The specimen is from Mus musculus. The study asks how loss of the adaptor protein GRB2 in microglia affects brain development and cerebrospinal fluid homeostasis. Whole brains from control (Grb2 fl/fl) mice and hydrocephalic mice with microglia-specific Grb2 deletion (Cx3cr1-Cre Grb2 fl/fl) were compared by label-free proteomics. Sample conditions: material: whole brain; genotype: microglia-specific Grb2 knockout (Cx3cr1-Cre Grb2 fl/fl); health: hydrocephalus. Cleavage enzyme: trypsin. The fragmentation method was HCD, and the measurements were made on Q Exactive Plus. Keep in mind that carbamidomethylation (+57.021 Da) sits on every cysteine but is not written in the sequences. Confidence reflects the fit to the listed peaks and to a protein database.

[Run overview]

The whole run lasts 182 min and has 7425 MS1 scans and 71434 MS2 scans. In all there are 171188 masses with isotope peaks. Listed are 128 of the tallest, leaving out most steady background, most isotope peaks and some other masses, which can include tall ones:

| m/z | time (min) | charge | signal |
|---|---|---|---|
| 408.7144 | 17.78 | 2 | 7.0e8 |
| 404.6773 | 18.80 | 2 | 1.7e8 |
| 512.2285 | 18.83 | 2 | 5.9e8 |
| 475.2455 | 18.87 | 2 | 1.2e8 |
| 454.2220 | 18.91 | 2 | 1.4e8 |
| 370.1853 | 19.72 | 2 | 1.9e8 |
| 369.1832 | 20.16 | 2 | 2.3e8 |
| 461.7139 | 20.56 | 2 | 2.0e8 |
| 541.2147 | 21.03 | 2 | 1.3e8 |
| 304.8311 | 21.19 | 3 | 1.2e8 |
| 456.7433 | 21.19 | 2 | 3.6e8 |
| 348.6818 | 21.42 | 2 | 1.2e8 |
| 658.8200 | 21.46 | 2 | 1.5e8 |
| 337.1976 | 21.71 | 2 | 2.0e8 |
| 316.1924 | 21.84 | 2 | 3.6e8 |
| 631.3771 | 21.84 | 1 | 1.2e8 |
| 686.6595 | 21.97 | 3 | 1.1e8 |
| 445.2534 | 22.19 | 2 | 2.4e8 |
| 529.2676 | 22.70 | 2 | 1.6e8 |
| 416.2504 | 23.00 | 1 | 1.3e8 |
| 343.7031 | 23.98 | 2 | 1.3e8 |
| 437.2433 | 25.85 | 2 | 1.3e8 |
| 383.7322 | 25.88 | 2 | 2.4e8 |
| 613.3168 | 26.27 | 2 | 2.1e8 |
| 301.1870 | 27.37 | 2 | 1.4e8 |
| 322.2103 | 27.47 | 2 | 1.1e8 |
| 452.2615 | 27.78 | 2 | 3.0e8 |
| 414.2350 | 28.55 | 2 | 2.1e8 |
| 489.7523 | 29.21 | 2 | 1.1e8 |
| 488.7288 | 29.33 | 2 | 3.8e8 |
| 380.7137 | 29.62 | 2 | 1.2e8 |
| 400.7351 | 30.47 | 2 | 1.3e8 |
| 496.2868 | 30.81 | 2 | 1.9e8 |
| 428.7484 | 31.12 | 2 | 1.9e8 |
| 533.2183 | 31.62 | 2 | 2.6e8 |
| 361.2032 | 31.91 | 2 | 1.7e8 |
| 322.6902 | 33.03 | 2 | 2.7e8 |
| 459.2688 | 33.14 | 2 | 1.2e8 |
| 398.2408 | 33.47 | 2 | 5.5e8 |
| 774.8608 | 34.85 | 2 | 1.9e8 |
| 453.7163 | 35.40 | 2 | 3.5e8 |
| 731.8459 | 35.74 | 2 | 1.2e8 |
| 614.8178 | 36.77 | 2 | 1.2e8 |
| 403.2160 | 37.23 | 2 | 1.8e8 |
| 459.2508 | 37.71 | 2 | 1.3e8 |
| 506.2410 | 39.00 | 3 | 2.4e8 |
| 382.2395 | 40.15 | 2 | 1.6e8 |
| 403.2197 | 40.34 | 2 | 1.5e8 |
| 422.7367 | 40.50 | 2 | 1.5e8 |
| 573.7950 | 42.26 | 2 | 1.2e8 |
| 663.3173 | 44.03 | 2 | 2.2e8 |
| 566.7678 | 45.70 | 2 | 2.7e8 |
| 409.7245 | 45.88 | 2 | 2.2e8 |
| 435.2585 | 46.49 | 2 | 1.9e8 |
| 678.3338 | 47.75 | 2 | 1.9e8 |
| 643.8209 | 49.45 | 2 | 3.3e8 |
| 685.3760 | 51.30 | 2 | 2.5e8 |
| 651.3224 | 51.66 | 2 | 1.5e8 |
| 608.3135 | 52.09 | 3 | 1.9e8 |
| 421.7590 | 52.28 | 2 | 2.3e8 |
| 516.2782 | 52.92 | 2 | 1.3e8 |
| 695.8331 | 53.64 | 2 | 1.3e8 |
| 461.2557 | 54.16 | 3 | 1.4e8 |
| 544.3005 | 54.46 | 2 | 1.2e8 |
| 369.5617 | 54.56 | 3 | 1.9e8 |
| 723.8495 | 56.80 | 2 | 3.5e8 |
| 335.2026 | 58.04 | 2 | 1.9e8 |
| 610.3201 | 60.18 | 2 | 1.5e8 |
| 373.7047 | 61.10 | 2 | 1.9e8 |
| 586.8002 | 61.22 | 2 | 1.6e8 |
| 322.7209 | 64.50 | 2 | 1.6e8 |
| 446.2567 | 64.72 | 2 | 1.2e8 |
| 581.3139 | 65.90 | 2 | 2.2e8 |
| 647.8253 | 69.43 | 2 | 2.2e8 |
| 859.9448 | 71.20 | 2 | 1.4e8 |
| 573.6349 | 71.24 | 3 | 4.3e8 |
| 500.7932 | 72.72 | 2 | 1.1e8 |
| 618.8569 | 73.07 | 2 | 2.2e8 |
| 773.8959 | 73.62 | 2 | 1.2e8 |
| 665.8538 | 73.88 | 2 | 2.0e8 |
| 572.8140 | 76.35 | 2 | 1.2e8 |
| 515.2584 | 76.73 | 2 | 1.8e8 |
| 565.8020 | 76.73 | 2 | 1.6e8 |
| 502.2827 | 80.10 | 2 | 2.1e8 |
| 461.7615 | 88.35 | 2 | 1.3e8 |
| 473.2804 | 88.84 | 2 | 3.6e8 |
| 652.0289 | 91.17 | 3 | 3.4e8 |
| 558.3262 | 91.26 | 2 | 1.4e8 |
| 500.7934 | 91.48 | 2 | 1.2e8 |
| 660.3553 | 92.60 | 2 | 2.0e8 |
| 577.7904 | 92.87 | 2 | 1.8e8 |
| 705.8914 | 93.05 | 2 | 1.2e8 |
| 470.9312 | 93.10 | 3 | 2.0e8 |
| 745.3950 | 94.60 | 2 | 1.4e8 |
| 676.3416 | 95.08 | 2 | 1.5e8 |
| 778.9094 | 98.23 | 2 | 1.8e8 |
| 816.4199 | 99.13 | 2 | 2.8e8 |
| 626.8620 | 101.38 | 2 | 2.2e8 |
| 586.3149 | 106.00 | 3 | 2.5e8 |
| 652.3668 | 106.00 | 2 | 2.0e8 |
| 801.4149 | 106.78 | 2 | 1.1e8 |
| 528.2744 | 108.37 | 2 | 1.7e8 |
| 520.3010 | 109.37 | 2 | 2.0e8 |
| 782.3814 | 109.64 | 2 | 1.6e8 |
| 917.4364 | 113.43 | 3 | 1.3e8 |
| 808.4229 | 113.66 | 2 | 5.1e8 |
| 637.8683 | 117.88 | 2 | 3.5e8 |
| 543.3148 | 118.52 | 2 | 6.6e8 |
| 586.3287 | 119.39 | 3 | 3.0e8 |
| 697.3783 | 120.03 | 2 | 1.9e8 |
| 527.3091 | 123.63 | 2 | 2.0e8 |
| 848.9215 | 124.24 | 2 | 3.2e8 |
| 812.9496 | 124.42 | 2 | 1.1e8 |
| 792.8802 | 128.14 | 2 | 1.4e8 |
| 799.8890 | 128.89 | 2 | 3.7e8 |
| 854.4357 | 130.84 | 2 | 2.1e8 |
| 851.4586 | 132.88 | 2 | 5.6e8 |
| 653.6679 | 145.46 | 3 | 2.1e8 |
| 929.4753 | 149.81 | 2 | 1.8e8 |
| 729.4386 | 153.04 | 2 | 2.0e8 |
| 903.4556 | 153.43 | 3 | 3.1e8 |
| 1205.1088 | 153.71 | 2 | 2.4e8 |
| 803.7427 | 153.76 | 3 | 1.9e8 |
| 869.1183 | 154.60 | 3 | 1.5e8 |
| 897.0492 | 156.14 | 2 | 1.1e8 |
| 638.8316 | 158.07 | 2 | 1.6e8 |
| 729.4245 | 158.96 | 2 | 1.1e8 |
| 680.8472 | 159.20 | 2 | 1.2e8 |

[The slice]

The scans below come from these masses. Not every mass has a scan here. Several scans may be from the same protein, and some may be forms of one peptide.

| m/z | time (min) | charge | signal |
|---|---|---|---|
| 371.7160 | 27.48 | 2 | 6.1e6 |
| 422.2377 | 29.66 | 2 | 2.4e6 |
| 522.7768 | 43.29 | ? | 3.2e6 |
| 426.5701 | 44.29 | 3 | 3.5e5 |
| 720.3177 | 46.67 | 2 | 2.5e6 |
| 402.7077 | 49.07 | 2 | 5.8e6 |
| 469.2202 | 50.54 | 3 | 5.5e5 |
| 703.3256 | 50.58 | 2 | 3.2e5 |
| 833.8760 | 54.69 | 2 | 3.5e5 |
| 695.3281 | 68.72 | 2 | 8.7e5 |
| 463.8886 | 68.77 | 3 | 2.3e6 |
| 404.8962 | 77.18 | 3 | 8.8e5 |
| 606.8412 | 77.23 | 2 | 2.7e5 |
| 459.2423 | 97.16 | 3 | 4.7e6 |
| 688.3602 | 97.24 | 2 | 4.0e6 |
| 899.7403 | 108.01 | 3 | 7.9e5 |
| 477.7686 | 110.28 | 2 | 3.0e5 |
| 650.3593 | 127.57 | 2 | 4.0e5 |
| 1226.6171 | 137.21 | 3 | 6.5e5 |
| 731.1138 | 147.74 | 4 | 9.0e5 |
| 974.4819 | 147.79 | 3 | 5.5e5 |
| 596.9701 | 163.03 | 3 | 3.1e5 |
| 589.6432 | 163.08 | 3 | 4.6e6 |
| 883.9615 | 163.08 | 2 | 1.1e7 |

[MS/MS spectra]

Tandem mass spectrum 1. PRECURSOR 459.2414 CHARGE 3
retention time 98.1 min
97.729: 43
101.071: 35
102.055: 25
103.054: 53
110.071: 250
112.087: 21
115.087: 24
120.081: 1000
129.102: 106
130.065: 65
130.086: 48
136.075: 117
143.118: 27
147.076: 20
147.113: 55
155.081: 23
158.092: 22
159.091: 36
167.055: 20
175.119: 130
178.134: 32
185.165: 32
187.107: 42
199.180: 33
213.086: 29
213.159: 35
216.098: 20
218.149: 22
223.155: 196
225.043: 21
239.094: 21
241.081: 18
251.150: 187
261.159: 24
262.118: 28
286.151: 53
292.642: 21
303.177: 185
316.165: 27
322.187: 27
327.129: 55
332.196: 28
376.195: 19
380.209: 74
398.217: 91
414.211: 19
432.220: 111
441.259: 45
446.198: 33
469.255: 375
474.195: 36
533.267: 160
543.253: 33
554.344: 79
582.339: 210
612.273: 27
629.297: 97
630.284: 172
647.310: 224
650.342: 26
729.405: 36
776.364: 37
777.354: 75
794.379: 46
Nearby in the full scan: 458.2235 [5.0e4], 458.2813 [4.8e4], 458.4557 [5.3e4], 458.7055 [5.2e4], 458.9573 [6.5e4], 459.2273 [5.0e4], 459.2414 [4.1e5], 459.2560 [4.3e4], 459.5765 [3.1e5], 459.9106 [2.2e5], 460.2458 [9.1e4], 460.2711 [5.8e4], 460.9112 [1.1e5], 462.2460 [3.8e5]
Candidates, best first: {"HIFALFNTEQR": "secure"}
Identified fragments: 175.12 (y1), 303.18 (y2), 432.22 (y3), 533.27 (y4), 647.31 (y5), 794.38 (y6), 251.15 (b2), 398.22 (b3), 469.26 (b4), 582.34 (b5), 729.41 (b6), 158.09 (y1-NH3), 286.15 (y2-NH3), 414.21 (y3-H2O), 629.30 (y5-H2O), 630.28 (y5-NH3), 776.36 (y6-H2O), 777.35 (y6-NH3), 380.21 (b3-H2O), 223.16 (a2), 441.26 (a4), 554.34 (a5), 216.10 (internal-NT), 261.16 (internal-IF), 262.12 (internal-FN), 332.20 (internal-IFA), 101.07 (imm Q), 102.06 (imm E), 110.07 (imm H), 112.09 (imm R-NH3), 120.08 (imm F)

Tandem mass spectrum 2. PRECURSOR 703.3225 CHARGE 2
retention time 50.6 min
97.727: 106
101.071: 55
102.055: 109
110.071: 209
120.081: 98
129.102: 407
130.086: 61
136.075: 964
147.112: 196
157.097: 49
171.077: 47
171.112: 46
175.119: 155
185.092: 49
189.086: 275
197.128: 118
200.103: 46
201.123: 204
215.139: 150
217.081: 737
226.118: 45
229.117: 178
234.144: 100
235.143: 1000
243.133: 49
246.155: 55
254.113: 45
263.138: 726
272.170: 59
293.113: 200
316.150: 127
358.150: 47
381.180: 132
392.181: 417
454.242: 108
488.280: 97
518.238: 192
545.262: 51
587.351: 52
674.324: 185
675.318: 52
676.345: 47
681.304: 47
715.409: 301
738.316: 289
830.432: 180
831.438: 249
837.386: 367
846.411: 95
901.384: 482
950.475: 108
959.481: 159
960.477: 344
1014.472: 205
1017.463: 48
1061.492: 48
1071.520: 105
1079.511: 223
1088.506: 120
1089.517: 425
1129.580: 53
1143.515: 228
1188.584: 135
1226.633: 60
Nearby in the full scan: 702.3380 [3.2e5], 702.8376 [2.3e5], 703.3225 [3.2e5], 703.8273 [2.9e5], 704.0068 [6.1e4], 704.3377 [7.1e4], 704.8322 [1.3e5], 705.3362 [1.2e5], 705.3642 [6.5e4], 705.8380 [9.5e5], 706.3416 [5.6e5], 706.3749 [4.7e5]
Candidates, best first: {"VYEIYGYHM(+15.99)SK": "probable"}
Identified fragments: 147.11 (y1), 234.14 (y2), 381.18 (y3), 518.24 (y4), 681.30 (y5), 738.32 (y6), 901.38 (y7), 1014.47 (y8), 1143.52 (y9), 263.14 (b2), 392.18 (b3), 129.10 (y1-H2O), 130.09 (y1-NH3), 454.24 (y4-CH4SO), 674.32 (y6-CH4SO), 837.39 (y7-CH4SO), 950.48 (y8-CH4SO), 1079.51 (y9-CH4SO), 235.14 (a2), 215.14 (internal-EI-CO), 243.13 (internal-EI), 293.11 (internal-YE), 358.15 (internal-GYH), 102.06 (imm E), 110.07 (imm H), 136.08 (imm Y)

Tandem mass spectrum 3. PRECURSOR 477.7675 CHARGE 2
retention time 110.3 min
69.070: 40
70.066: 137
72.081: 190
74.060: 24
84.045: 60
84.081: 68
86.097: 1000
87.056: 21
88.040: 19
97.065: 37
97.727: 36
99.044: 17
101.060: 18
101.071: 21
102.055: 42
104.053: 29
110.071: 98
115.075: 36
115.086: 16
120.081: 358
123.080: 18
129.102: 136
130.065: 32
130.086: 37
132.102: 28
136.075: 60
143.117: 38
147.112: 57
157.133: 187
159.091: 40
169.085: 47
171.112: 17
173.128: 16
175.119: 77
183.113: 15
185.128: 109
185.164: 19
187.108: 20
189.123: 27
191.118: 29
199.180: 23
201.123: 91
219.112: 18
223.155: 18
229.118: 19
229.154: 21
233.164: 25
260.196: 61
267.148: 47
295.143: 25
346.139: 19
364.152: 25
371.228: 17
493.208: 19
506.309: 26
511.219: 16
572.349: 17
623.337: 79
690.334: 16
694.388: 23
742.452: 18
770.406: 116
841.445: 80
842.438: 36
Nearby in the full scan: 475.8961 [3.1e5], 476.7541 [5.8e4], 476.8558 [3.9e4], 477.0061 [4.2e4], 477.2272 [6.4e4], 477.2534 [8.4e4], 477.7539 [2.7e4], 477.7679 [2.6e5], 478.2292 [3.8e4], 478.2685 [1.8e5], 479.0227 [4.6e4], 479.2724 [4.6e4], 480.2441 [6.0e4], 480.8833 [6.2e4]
Candidates, best first: {"IAFFSELK": "secure"}
Identified fragments: 147.11 (y1), 260.20 (y2), 623.34 (y5), 770.41 (y6), 841.45 (y7), 185.13 (b2), 129.10 (y1-H2O), 130.09 (y1-NH3), 371.23 (y3-H2O), 157.13 (a2), 191.12 (internal-AF-CO), 219.11 (internal-AF), 267.15 (internal-FF-CO), 295.14 (internal-FF), 346.14 (internal-FSE-H2O), 364.15 (internal-FSE), 511.22 (internal-FFSE), 84.05 (imm E-H2O), 84.08 (imm K-NH3), 86.10 (imm L/I), 102.06 (imm E), 120.08 (imm F)

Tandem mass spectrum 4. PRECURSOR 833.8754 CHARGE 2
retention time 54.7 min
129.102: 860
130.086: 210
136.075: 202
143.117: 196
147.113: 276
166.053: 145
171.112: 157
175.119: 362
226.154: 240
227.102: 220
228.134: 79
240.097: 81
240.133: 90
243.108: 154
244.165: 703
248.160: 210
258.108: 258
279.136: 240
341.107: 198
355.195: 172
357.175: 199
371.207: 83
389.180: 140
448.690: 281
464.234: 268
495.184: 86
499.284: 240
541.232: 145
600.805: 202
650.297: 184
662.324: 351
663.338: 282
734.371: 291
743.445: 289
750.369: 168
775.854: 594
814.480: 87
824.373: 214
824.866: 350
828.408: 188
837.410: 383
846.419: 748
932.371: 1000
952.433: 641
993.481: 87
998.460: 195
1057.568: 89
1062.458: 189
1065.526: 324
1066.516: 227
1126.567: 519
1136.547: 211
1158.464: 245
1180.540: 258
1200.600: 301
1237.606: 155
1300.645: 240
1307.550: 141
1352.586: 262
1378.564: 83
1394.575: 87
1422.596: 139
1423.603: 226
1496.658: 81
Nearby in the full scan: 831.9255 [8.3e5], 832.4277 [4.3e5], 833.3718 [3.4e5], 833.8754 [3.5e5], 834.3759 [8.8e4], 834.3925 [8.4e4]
Candidates, best first: {"GLGSGDDLDSSSLNSSR": "secure"}
Identified fragments: 175.12 (y1), 663.34 (y6), 750.37 (y7), 837.41 (y8), 952.43 (y9), 1065.53 (y10), 1180.54 (y11), 1352.59 (y13), 1496.66 (y15), 171.11 (b2), 228.13 (b3), 1422.60 (y14-NH3), 143.12 (a2), 824.87 (precursor-H2O++), 1423.60 (y14-NH3 iso1)

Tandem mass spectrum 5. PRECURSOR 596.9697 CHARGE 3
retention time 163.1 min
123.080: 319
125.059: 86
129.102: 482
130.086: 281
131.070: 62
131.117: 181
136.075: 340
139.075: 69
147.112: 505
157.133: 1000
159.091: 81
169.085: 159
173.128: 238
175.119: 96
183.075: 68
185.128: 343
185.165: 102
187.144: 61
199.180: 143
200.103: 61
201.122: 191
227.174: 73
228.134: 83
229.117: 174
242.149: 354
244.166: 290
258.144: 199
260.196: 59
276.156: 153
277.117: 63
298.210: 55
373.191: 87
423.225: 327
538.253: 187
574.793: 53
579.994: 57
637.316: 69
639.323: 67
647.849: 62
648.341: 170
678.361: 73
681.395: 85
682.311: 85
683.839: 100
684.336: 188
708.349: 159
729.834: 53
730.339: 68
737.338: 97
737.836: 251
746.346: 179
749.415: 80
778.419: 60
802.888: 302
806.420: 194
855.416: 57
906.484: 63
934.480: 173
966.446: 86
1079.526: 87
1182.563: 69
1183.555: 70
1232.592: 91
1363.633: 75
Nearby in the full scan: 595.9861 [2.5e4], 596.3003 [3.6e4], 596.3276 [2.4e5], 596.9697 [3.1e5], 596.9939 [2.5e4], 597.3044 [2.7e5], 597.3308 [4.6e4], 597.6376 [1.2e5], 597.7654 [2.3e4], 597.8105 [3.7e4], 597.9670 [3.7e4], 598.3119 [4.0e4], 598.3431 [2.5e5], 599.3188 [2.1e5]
Candidates, best first: no reliable match

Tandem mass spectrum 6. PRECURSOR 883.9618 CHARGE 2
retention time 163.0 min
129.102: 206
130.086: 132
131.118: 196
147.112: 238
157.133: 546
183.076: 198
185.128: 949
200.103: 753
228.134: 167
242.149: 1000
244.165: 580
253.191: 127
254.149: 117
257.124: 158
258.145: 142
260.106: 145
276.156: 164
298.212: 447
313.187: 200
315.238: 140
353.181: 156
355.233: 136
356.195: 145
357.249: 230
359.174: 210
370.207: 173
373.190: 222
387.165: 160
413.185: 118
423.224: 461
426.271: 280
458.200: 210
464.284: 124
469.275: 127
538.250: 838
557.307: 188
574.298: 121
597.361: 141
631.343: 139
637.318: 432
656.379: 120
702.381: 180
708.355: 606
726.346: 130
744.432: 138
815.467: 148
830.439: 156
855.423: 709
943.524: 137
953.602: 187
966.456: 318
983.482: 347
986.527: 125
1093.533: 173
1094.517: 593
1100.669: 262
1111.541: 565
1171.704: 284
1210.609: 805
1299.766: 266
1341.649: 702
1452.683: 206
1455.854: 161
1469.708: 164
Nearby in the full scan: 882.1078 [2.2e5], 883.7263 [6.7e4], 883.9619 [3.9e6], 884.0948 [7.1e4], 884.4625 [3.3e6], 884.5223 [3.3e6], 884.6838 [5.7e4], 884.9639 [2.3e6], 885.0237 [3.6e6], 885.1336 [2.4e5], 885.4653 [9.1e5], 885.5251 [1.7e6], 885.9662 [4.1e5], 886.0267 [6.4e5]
Candidates, best first: {"ALLQMVQQFAVDFEK": "secure"}
Identified fragments: 147.11 (y1), 276.16 (y2), 423.22 (y3), 538.25 (y4), 637.32 (y5), 708.36 (y6), 855.42 (y7), 983.48 (y8), 1111.54 (y9), 1210.61 (y10), 1341.65 (y11), 1469.71 (y12), 185.13 (b2), 298.21 (b3), 426.27 (b4), 557.31 (b5), 656.38 (b6), 129.10 (y1-H2O), 130.09 (y1-NH3), 258.15 (y2-H2O), 966.46 (y8-NH3), 1093.53 (y9-H2O), 1094.52 (y9-NH3), 1452.68 (y12-NH3), 726.35 (y12-H2O++), 157.13 (a2), 228.13 (internal-VQ), 242.15 (internal-LQ), 257.12 (internal-QQ), 260.11 (internal-QM), 355.23 (internal-LLQ), 356.20 (internal-VQQ), 359.17 (internal-QMV), 373.19 (internal-LQM)

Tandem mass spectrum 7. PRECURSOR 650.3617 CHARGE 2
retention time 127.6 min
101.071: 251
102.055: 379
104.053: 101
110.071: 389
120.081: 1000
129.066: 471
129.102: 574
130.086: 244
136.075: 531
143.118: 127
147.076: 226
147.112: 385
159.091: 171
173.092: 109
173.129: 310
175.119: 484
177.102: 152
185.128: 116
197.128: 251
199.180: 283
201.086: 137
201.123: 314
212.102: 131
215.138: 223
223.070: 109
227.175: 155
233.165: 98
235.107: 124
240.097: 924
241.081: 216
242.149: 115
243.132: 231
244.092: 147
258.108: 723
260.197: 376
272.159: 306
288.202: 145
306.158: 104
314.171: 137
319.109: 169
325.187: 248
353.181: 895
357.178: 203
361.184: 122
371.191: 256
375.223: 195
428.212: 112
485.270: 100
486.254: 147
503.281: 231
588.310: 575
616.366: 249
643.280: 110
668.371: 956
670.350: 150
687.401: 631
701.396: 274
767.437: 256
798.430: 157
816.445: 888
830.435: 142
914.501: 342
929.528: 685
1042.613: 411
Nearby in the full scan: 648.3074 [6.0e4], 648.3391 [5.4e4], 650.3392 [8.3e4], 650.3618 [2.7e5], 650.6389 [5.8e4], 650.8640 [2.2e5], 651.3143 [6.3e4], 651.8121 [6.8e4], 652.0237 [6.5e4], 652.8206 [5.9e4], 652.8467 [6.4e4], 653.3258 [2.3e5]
Candidates, best first: {"EQLLEALQDLK": "secure"}
Identified fragments: 147.11 (y1), 260.20 (y2), 375.22 (y3), 503.28 (y4), 616.37 (y5), 687.40 (y6), 816.45 (y7), 929.53 (y8), 1042.61 (y9), 258.11 (b2), 371.19 (b3), 129.10 (y1-H2O), 130.09 (y1-NH3), 485.27 (y4-H2O), 486.25 (y4-NH3), 798.43 (y7-H2O), 240.10 (b2-H2O), 241.08 (b2-NH3), 353.18 (b3-H2O), 102.06 (a1), 173.09 (internal-EA-CO), 185.13 (internal-AL), 199.18 (internal-LL-CO), 201.09 (internal-EA), 215.14 (internal-LE-CO), 227.18 (internal-LL), 242.15 (internal-QL), 243.13 (internal-LE), 244.09 (internal-QD), 314.17 (internal-LEA), 357.18 (internal-LQD), 428.21 (internal-ALQD), 101.07 (imm Q)
Probably mixed in: TGLLFVPPAIDR [z=2] - 175.12 (y1), 272.16 (b3), 668.37 (y6), 767.44 (y7), 914.50 (y8)

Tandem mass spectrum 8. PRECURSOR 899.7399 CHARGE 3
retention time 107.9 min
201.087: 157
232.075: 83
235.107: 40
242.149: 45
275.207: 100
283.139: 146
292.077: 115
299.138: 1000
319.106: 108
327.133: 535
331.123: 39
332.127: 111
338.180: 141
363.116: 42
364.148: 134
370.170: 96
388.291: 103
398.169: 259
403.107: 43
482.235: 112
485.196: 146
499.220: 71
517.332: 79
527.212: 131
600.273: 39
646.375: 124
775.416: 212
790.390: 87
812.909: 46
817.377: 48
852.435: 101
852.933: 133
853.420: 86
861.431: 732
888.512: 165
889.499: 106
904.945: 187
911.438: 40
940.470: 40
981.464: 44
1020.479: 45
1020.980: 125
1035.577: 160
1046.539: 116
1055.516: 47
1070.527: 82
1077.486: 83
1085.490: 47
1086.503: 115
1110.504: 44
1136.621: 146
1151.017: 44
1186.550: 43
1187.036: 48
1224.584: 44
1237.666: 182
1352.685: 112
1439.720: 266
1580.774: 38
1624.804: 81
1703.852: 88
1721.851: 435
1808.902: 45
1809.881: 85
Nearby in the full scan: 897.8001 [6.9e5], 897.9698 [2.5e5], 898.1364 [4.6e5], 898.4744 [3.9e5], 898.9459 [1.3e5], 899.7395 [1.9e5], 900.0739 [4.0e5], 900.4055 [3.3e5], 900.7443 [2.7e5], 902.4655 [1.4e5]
Candidates, best first: {"YYAEMCASPGQSDTTFLEEELKK": "secure"}
Identified fragments: 275.21 (y2), 388.29 (y3), 517.33 (y4), 646.38 (y5), 775.42 (y6), 1035.58 (y8), 1136.62 (y9), 1237.67 (y10), 1352.69 (y11), 1439.72 (y12), 1624.80 (y14), 812.91 (y14++), 1721.85 (y15), 861.43 (y15++), 1808.90 (y16), 904.95 (y16++), 940.47 (y17++), 1020.48 (y18++), 327.13 (b2), 398.17 (b3), 527.21 (b4), 1703.85 (y15-H2O), 852.44 (y15-H2O++), 1077.49 (y19-NH3++), 299.14 (a2), 370.17 (a3), 499.22 (a4), 201.09 (internal-AE), 232.08 (internal-CA), 235.11 (internal-YA), 283.14 (internal-PGQ), 292.08 (internal-MC), 319.11 (internal-CAS), 331.12 (internal-QSD), 332.13 (internal-AEM), 363.12 (internal-MCA), 364.15 (internal-YAE), 485.20 (internal-PGQSD), 852.93 (y15-H2O++ iso1)

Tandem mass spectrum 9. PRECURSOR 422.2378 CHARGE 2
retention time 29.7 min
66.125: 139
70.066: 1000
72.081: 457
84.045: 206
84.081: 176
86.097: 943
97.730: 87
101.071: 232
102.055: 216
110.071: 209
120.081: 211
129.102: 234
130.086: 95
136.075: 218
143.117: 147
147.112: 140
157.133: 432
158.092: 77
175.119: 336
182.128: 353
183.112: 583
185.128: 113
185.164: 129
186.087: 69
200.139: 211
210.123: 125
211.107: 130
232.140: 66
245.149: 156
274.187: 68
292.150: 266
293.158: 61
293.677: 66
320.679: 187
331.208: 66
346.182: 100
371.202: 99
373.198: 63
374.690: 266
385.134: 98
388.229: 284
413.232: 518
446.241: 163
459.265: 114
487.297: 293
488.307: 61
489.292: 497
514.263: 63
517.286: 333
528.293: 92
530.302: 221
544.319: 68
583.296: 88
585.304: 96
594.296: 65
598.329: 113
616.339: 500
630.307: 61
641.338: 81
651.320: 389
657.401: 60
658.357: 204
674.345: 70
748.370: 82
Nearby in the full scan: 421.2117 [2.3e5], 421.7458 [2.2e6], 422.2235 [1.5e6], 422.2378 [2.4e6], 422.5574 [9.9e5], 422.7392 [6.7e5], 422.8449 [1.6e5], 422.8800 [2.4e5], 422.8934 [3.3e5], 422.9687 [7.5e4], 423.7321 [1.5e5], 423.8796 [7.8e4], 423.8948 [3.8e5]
Candidates, best first: {"QVEVNVR": "secure"}
Identified fragments: 175.12 (y1), 274.19 (y2), 388.23 (y3), 487.30 (y4), 616.34 (y5), 158.09 (y1-NH3), 371.20 (y3-NH3), 598.33 (y5-H2O), 210.12 (b2-H2O), 211.11 (b2-NH3), 101.07 (a1), 200.14 (a2), 413.23 (precursor-H2O++), 72.08 (imm V), 84.05 (imm E-H2O), 102.06 (imm E)

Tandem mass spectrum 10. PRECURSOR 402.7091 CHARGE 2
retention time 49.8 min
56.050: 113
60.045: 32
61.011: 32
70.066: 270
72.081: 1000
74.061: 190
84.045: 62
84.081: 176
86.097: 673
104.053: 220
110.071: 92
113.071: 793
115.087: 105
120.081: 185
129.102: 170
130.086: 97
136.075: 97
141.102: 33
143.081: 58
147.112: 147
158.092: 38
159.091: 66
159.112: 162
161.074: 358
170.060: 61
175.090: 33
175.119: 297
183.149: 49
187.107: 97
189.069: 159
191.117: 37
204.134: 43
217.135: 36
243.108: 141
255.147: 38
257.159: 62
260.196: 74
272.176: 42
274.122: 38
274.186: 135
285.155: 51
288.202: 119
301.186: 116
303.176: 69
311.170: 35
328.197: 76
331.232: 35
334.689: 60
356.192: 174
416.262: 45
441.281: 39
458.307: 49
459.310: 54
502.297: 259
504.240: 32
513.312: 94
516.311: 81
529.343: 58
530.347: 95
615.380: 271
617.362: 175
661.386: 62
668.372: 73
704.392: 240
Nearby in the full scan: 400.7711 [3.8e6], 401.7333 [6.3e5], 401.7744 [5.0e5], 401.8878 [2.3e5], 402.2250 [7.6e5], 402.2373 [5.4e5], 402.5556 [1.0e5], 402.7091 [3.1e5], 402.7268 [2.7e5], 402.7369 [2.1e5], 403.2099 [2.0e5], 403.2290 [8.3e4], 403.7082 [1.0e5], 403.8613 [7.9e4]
Candidates, best first: {"MCLVPGK": "favoured"}
Identified fragments: 147.11 (y1), 204.13 (y2), 301.19 (y3), 504.24 (b4), 129.10 (y1-H2O), 130.09 (y1-NH3), 187.11 (y2-NH3), 70.07 (imm P), 72.08 (imm V), 84.08 (imm K-NH3), 86.10 (imm L/I), 104.05 (imm M)

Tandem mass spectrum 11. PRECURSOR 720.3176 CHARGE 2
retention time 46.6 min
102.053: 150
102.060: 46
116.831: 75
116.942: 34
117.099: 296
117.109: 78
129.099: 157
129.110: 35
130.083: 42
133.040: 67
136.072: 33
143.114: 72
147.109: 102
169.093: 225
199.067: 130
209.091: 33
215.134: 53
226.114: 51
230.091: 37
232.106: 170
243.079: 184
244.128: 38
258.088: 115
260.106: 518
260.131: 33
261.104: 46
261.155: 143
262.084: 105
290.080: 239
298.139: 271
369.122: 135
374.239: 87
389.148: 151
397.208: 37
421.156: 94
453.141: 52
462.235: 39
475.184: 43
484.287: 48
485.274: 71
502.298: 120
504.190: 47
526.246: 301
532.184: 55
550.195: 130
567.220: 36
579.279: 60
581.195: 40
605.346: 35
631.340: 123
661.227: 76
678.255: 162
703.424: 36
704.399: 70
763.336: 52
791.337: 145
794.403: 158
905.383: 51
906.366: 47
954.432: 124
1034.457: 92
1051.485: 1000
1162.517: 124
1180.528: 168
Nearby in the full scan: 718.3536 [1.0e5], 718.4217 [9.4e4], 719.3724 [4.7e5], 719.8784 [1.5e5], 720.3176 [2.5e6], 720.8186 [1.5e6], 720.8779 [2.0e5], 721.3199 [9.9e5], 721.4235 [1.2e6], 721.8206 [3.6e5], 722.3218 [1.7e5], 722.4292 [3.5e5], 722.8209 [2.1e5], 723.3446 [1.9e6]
Candidates, best first: {"VCEPCYEQLNK": "secure"}
Identified fragments: 261.16 (y2), 374.24 (y3), 502.30 (y4), 631.34 (y5), 794.40 (y6), 954.43 (y7), 1051.49 (y8), 526.25 (y8++), 1180.53 (y9), 260.11 (b2), 389.15 (b3), 244.13 (y2-NH3), 484.29 (y4-H2O), 485.27 (y4-NH3), 1034.46 (y8-NH3), 1162.52 (y9-H2O), 258.09 (internal-PC), 262.08 (internal-CE-CO), 290.08 (internal-CE), 421.16 (internal-PCY), 453.14 (internal-CYE), 550.20 (internal-EPCY), 678.26 (internal-PCYEQ), 791.34 (internal-PCYEQL)

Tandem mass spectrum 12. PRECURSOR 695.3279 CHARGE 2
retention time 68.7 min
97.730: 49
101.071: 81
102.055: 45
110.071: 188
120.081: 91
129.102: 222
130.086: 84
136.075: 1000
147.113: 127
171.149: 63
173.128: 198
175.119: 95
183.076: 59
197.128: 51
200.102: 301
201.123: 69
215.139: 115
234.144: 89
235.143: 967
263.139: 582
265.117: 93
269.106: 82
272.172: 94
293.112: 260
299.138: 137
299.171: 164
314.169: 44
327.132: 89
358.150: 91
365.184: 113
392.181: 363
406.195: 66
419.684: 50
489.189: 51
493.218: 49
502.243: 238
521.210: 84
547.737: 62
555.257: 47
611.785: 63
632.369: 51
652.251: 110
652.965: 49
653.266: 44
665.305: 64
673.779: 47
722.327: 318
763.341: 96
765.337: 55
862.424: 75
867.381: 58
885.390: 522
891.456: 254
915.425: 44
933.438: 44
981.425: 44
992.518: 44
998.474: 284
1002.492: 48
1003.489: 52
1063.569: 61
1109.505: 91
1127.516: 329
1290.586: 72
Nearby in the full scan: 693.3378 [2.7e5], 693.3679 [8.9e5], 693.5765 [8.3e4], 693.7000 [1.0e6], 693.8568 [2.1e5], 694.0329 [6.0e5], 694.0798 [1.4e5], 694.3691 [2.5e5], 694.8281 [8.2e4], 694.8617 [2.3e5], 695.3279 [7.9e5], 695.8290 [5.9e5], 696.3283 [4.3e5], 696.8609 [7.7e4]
Against scan 2, this peptide measures about 15.99 Da lighter. Shared peaks include that scan's b2, b3, y1 and y2. Shifted by that mass: scan 2's y3 to 365.18, y4 to 502.24, y5 to 665.31, y6 to 722.33, y7 to 885.39.
Candidates, best first: {"VYEIYGYHMSK": "secure"}
Identified fragments: 147.11 (y1), 234.14 (y2), 365.18 (y3), 502.24 (y4), 665.31 (y5), 722.33 (y6), 885.39 (y7), 998.47 (y8), 1127.52 (y9), 1290.59 (y10), 263.14 (b2), 392.18 (b3), 129.10 (y1-H2O), 130.09 (y1-NH3), 867.38 (y7-H2O), 1109.51 (y9-H2O), 555.26 (y9-H2O++), 235.14 (a2), 265.12 (internal-YE-CO), 269.11 (internal-HM), 293.11 (internal-YE), 358.15 (internal-GYH), 406.20 (internal-YEI), 489.19 (internal-GYHM), 521.21 (internal-YGYH), 102.06 (imm E), 110.07 (imm H), 136.08 (imm Y)

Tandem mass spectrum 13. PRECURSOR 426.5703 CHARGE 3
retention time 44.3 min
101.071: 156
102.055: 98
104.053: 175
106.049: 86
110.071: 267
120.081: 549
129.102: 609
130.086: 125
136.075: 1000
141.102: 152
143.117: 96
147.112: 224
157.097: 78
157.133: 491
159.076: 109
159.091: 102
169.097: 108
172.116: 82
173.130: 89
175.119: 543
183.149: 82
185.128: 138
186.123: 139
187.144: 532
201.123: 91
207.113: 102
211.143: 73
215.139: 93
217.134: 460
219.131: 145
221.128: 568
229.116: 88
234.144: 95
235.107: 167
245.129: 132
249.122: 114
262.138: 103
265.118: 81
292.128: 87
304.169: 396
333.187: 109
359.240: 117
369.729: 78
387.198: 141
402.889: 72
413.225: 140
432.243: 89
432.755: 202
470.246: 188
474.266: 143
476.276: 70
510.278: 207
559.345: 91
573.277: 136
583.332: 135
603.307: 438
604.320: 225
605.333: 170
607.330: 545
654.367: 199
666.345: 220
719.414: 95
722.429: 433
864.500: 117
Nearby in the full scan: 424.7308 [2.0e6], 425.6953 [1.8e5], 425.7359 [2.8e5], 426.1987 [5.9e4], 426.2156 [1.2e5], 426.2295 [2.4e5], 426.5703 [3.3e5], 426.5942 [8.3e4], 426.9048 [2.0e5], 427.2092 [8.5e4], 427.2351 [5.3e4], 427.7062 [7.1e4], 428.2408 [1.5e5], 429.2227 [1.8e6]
Candidates, best first: {"APSASPLAIHASR": "secure"}
Identified fragments: 175.12 (y1), 333.19 (y3), 470.25 (y4), 583.33 (y5), 654.37 (y6), 864.50 (y8), 432.76 (y8++), 476.28 (y9++), 402.89 (y12+++), 169.10 (b2), 141.10 (a2), 110.07 (imm H)

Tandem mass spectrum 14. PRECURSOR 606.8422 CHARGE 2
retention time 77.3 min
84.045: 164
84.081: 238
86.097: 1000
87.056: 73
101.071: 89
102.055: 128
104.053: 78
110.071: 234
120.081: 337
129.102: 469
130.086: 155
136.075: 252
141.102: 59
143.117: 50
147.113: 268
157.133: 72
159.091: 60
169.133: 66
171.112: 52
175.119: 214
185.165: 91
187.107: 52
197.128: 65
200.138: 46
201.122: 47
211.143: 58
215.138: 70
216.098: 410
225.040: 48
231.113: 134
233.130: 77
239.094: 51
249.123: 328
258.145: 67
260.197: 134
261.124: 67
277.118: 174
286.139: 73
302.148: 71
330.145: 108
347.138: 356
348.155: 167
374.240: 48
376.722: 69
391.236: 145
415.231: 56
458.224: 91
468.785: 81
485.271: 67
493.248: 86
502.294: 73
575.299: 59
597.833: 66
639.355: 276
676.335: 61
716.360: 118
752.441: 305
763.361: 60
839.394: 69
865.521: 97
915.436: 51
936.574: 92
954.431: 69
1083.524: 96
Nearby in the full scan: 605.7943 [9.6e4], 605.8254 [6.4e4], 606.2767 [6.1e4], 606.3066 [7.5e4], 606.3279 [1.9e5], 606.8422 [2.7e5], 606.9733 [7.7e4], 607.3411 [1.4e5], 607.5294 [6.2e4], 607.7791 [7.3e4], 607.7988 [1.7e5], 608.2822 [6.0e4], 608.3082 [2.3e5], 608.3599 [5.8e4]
Candidates, best first: {"EFAILHQNLK": "secure"}
Identified fragments: 147.11 (y1), 260.20 (y2), 374.24 (y3), 502.29 (y4), 639.36 (y5), 752.44 (y6), 376.72 (y6++), 865.52 (y7), 468.79 (y8++), 277.12 (b2), 348.16 (b3), 129.10 (y1-H2O), 130.09 (y1-NH3), 485.27 (y4-NH3), 330.15 (b3-H2O), 102.06 (a1), 249.12 (a2), 597.83 (precursor-H2O++), 493.25 (internal-LHQN), 84.05 (imm E-H2O), 84.08 (imm K-NH3), 86.10 (imm L/I), 87.06 (imm N), 101.07 (imm Q), 110.07 (imm H), 120.08 (imm F)

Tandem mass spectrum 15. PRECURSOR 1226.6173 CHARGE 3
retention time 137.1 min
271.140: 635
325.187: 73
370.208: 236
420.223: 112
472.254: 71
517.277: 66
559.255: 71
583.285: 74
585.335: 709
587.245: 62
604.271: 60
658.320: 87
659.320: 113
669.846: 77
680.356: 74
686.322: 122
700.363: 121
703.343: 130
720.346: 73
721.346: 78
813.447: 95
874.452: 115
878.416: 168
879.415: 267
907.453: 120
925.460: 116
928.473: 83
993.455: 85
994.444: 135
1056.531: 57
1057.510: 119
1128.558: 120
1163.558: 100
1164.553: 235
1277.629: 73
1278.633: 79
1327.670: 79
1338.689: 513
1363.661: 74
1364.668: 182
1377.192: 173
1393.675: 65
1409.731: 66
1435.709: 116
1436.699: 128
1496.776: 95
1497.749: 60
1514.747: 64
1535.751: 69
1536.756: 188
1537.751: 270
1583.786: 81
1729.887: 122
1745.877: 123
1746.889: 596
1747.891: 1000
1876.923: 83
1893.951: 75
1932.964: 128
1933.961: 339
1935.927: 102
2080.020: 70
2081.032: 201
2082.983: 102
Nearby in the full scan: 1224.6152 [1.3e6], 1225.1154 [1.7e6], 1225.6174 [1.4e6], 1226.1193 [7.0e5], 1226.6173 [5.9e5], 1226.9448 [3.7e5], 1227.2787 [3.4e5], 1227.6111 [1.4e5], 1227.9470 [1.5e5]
Candidates, best first: {"AEPTPLASSAPPAGSLYSSPVNSSAPLAEDIDPELAR": "probable"}
Identified fragments: 585.34 (y5), 700.36 (y6), 813.45 (y7), 928.47 (y8), 1057.51 (y9), 1128.56 (y10), 1338.69 (y12), 669.85 (y12++), 1409.73 (y13), 1496.78 (y14), 1583.79 (y15), 1893.95 (y18), 1377.19 (y27++), 680.36 (b7), 925.46 (b10), 1876.92 (y18-NH3), 907.45 (b10-H2O)

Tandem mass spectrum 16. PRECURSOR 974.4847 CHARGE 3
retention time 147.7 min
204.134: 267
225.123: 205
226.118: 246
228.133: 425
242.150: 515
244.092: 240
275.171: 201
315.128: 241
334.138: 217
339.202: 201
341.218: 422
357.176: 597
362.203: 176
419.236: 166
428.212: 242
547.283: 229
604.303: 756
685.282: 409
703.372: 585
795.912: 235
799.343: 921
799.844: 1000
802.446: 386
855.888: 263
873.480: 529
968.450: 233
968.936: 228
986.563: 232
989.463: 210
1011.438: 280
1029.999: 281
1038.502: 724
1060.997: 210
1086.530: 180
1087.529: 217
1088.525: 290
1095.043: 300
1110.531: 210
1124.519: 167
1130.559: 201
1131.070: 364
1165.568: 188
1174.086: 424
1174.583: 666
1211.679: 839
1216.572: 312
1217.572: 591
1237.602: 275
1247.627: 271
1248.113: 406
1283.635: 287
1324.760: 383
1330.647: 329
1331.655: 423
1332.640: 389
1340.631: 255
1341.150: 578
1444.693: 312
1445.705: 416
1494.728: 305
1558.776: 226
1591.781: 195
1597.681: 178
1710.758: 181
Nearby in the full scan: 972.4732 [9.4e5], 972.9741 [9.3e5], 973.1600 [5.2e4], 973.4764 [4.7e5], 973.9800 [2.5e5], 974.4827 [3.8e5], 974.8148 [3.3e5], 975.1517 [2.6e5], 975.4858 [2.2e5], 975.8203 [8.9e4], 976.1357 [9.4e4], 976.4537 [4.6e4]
Candidates, best first: {"LQDAFSAIGQNADLDLPQIAVVGGQSAGK with a potassium ion in place of a proton (+37.956 Da) (unlocalised)": "probable"}
Identified fragments: 204.13 (y2), 275.17 (y3), 362.20 (y4), 547.28 (y6), 604.30 (y7), 703.37 (y8), 802.45 (y9), 873.48 (y10), 986.56 (y11), 1211.68 (y13), 1324.76 (y14), 795.91 (y16++), 1038.50 (y21++), 1095.04 (y22++), 1130.56 (y23++), 1174.09 (y24++), 1247.63 (y25++), 1340.63 (y27++), 242.15 (b2), 357.18 (b3), 428.21 (b4), 1216.57 (b12), 1444.69 (b14), 1597.68 (b15), 1710.76 (b16), 1030.00 (y21-NH3++), 1086.53 (y22-NH3++), 1165.57 (y24-NH3++), 1331.66 (y27-H2O++), 225.12 (b2-NH3), 226.12 (internal-PQ), 244.09 (internal-QD), 315.13 (internal-QDA), 334.14 (internal-DAF), 339.20 (internal-LPQ), 1131.07 (y23++ iso1), 1174.58 (y24++ iso1), 1445.71 (b14 iso1)

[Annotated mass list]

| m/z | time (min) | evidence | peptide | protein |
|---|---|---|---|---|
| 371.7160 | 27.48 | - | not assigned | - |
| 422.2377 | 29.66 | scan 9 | QVEVNVR | Hgs |
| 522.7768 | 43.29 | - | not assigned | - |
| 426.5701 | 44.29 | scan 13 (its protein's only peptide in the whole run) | APSASPLAIHASR | Micall1 (rests on one peptide) |
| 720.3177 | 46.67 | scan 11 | VCEPCYEQLNK | Hgs |
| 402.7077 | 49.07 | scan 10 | MCLVPGK (uncertain) | Trappc11, if the peptide is right |
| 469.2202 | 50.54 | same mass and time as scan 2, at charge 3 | VYEIYGYHM(+15.99)SK | Pgm2l1 |
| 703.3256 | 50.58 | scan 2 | VYEIYGYHM(+15.99)SK | Pgm2l1 |
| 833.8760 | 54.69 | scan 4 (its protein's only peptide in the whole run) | GLGSGDDLDSSSLNSSR | Rnf34 (rests on one peptide) |
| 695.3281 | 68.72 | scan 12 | VYEIYGYHMSK | Pgm2l1 |
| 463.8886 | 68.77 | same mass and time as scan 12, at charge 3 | VYEIYGYHMSK | Pgm2l1 |
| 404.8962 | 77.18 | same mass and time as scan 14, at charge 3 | EFAILHQNLK | Snx27 |
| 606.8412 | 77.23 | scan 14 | EFAILHQNLK | Snx27 |
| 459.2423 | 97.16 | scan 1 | HIFALFNTEQR | Dnm1 |
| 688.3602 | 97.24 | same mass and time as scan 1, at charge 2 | HIFALFNTEQR | Dnm1 |
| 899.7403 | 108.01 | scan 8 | YYAEMCASPGQSDTTFLEEELKK | Pgm2l1 |
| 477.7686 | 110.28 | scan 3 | IAFFSELK | Trappc11 |
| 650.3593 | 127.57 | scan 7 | EQLLEALQDLK | Nudt16 |
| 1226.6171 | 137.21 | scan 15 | AEPTPLASSAPPAGSLYSSPVNSSAPLAEDIDPELAR | Hgs |
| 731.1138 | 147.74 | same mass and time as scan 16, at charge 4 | LQDAFSAIGQNADLDLPQIAVVGGQSAGK + a potassium ion in place of a proton (+37.956 Da) (site open) | Dnm1 |
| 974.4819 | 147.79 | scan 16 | LQDAFSAIGQNADLDLPQIAVVGGQSAGK, carrying a potassium ion in place of a proton (+37.956 Da) at an undetermined site | Dnm1 |
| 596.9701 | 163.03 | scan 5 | not assigned | - |
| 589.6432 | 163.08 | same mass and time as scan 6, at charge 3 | ALLQMVQQFAVDFEK | Dnm1 (or a close relative) |
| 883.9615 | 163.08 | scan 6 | ALLQMVQQFAVDFEK | Dnm1 (or a close relative) |

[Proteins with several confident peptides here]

- Scans 1, 6 and 16: 3 peptides of Dynamin-1 (Dnm1, P39053). These scans cover residues 16-44, 328-342 and 584-594 of its 867 residues. 1 of the peptides could also come from a close relative.
- Scans 2, 8 and 12: 2 peptides of Glucose 1,6-bisphosphate synthase (Pgm2l1, Q8CAA7). These scans cover residues 477-487 and 577-599 of its 621 residues.
- Scans 9, 11 and 15: 3 peptides of Hepatocyte growth factor-regulated tyrosine kinase substrate (Hgs, Q99LI8). These scans cover residues 99-105, 211-221 and 292-328 of its 775 residues.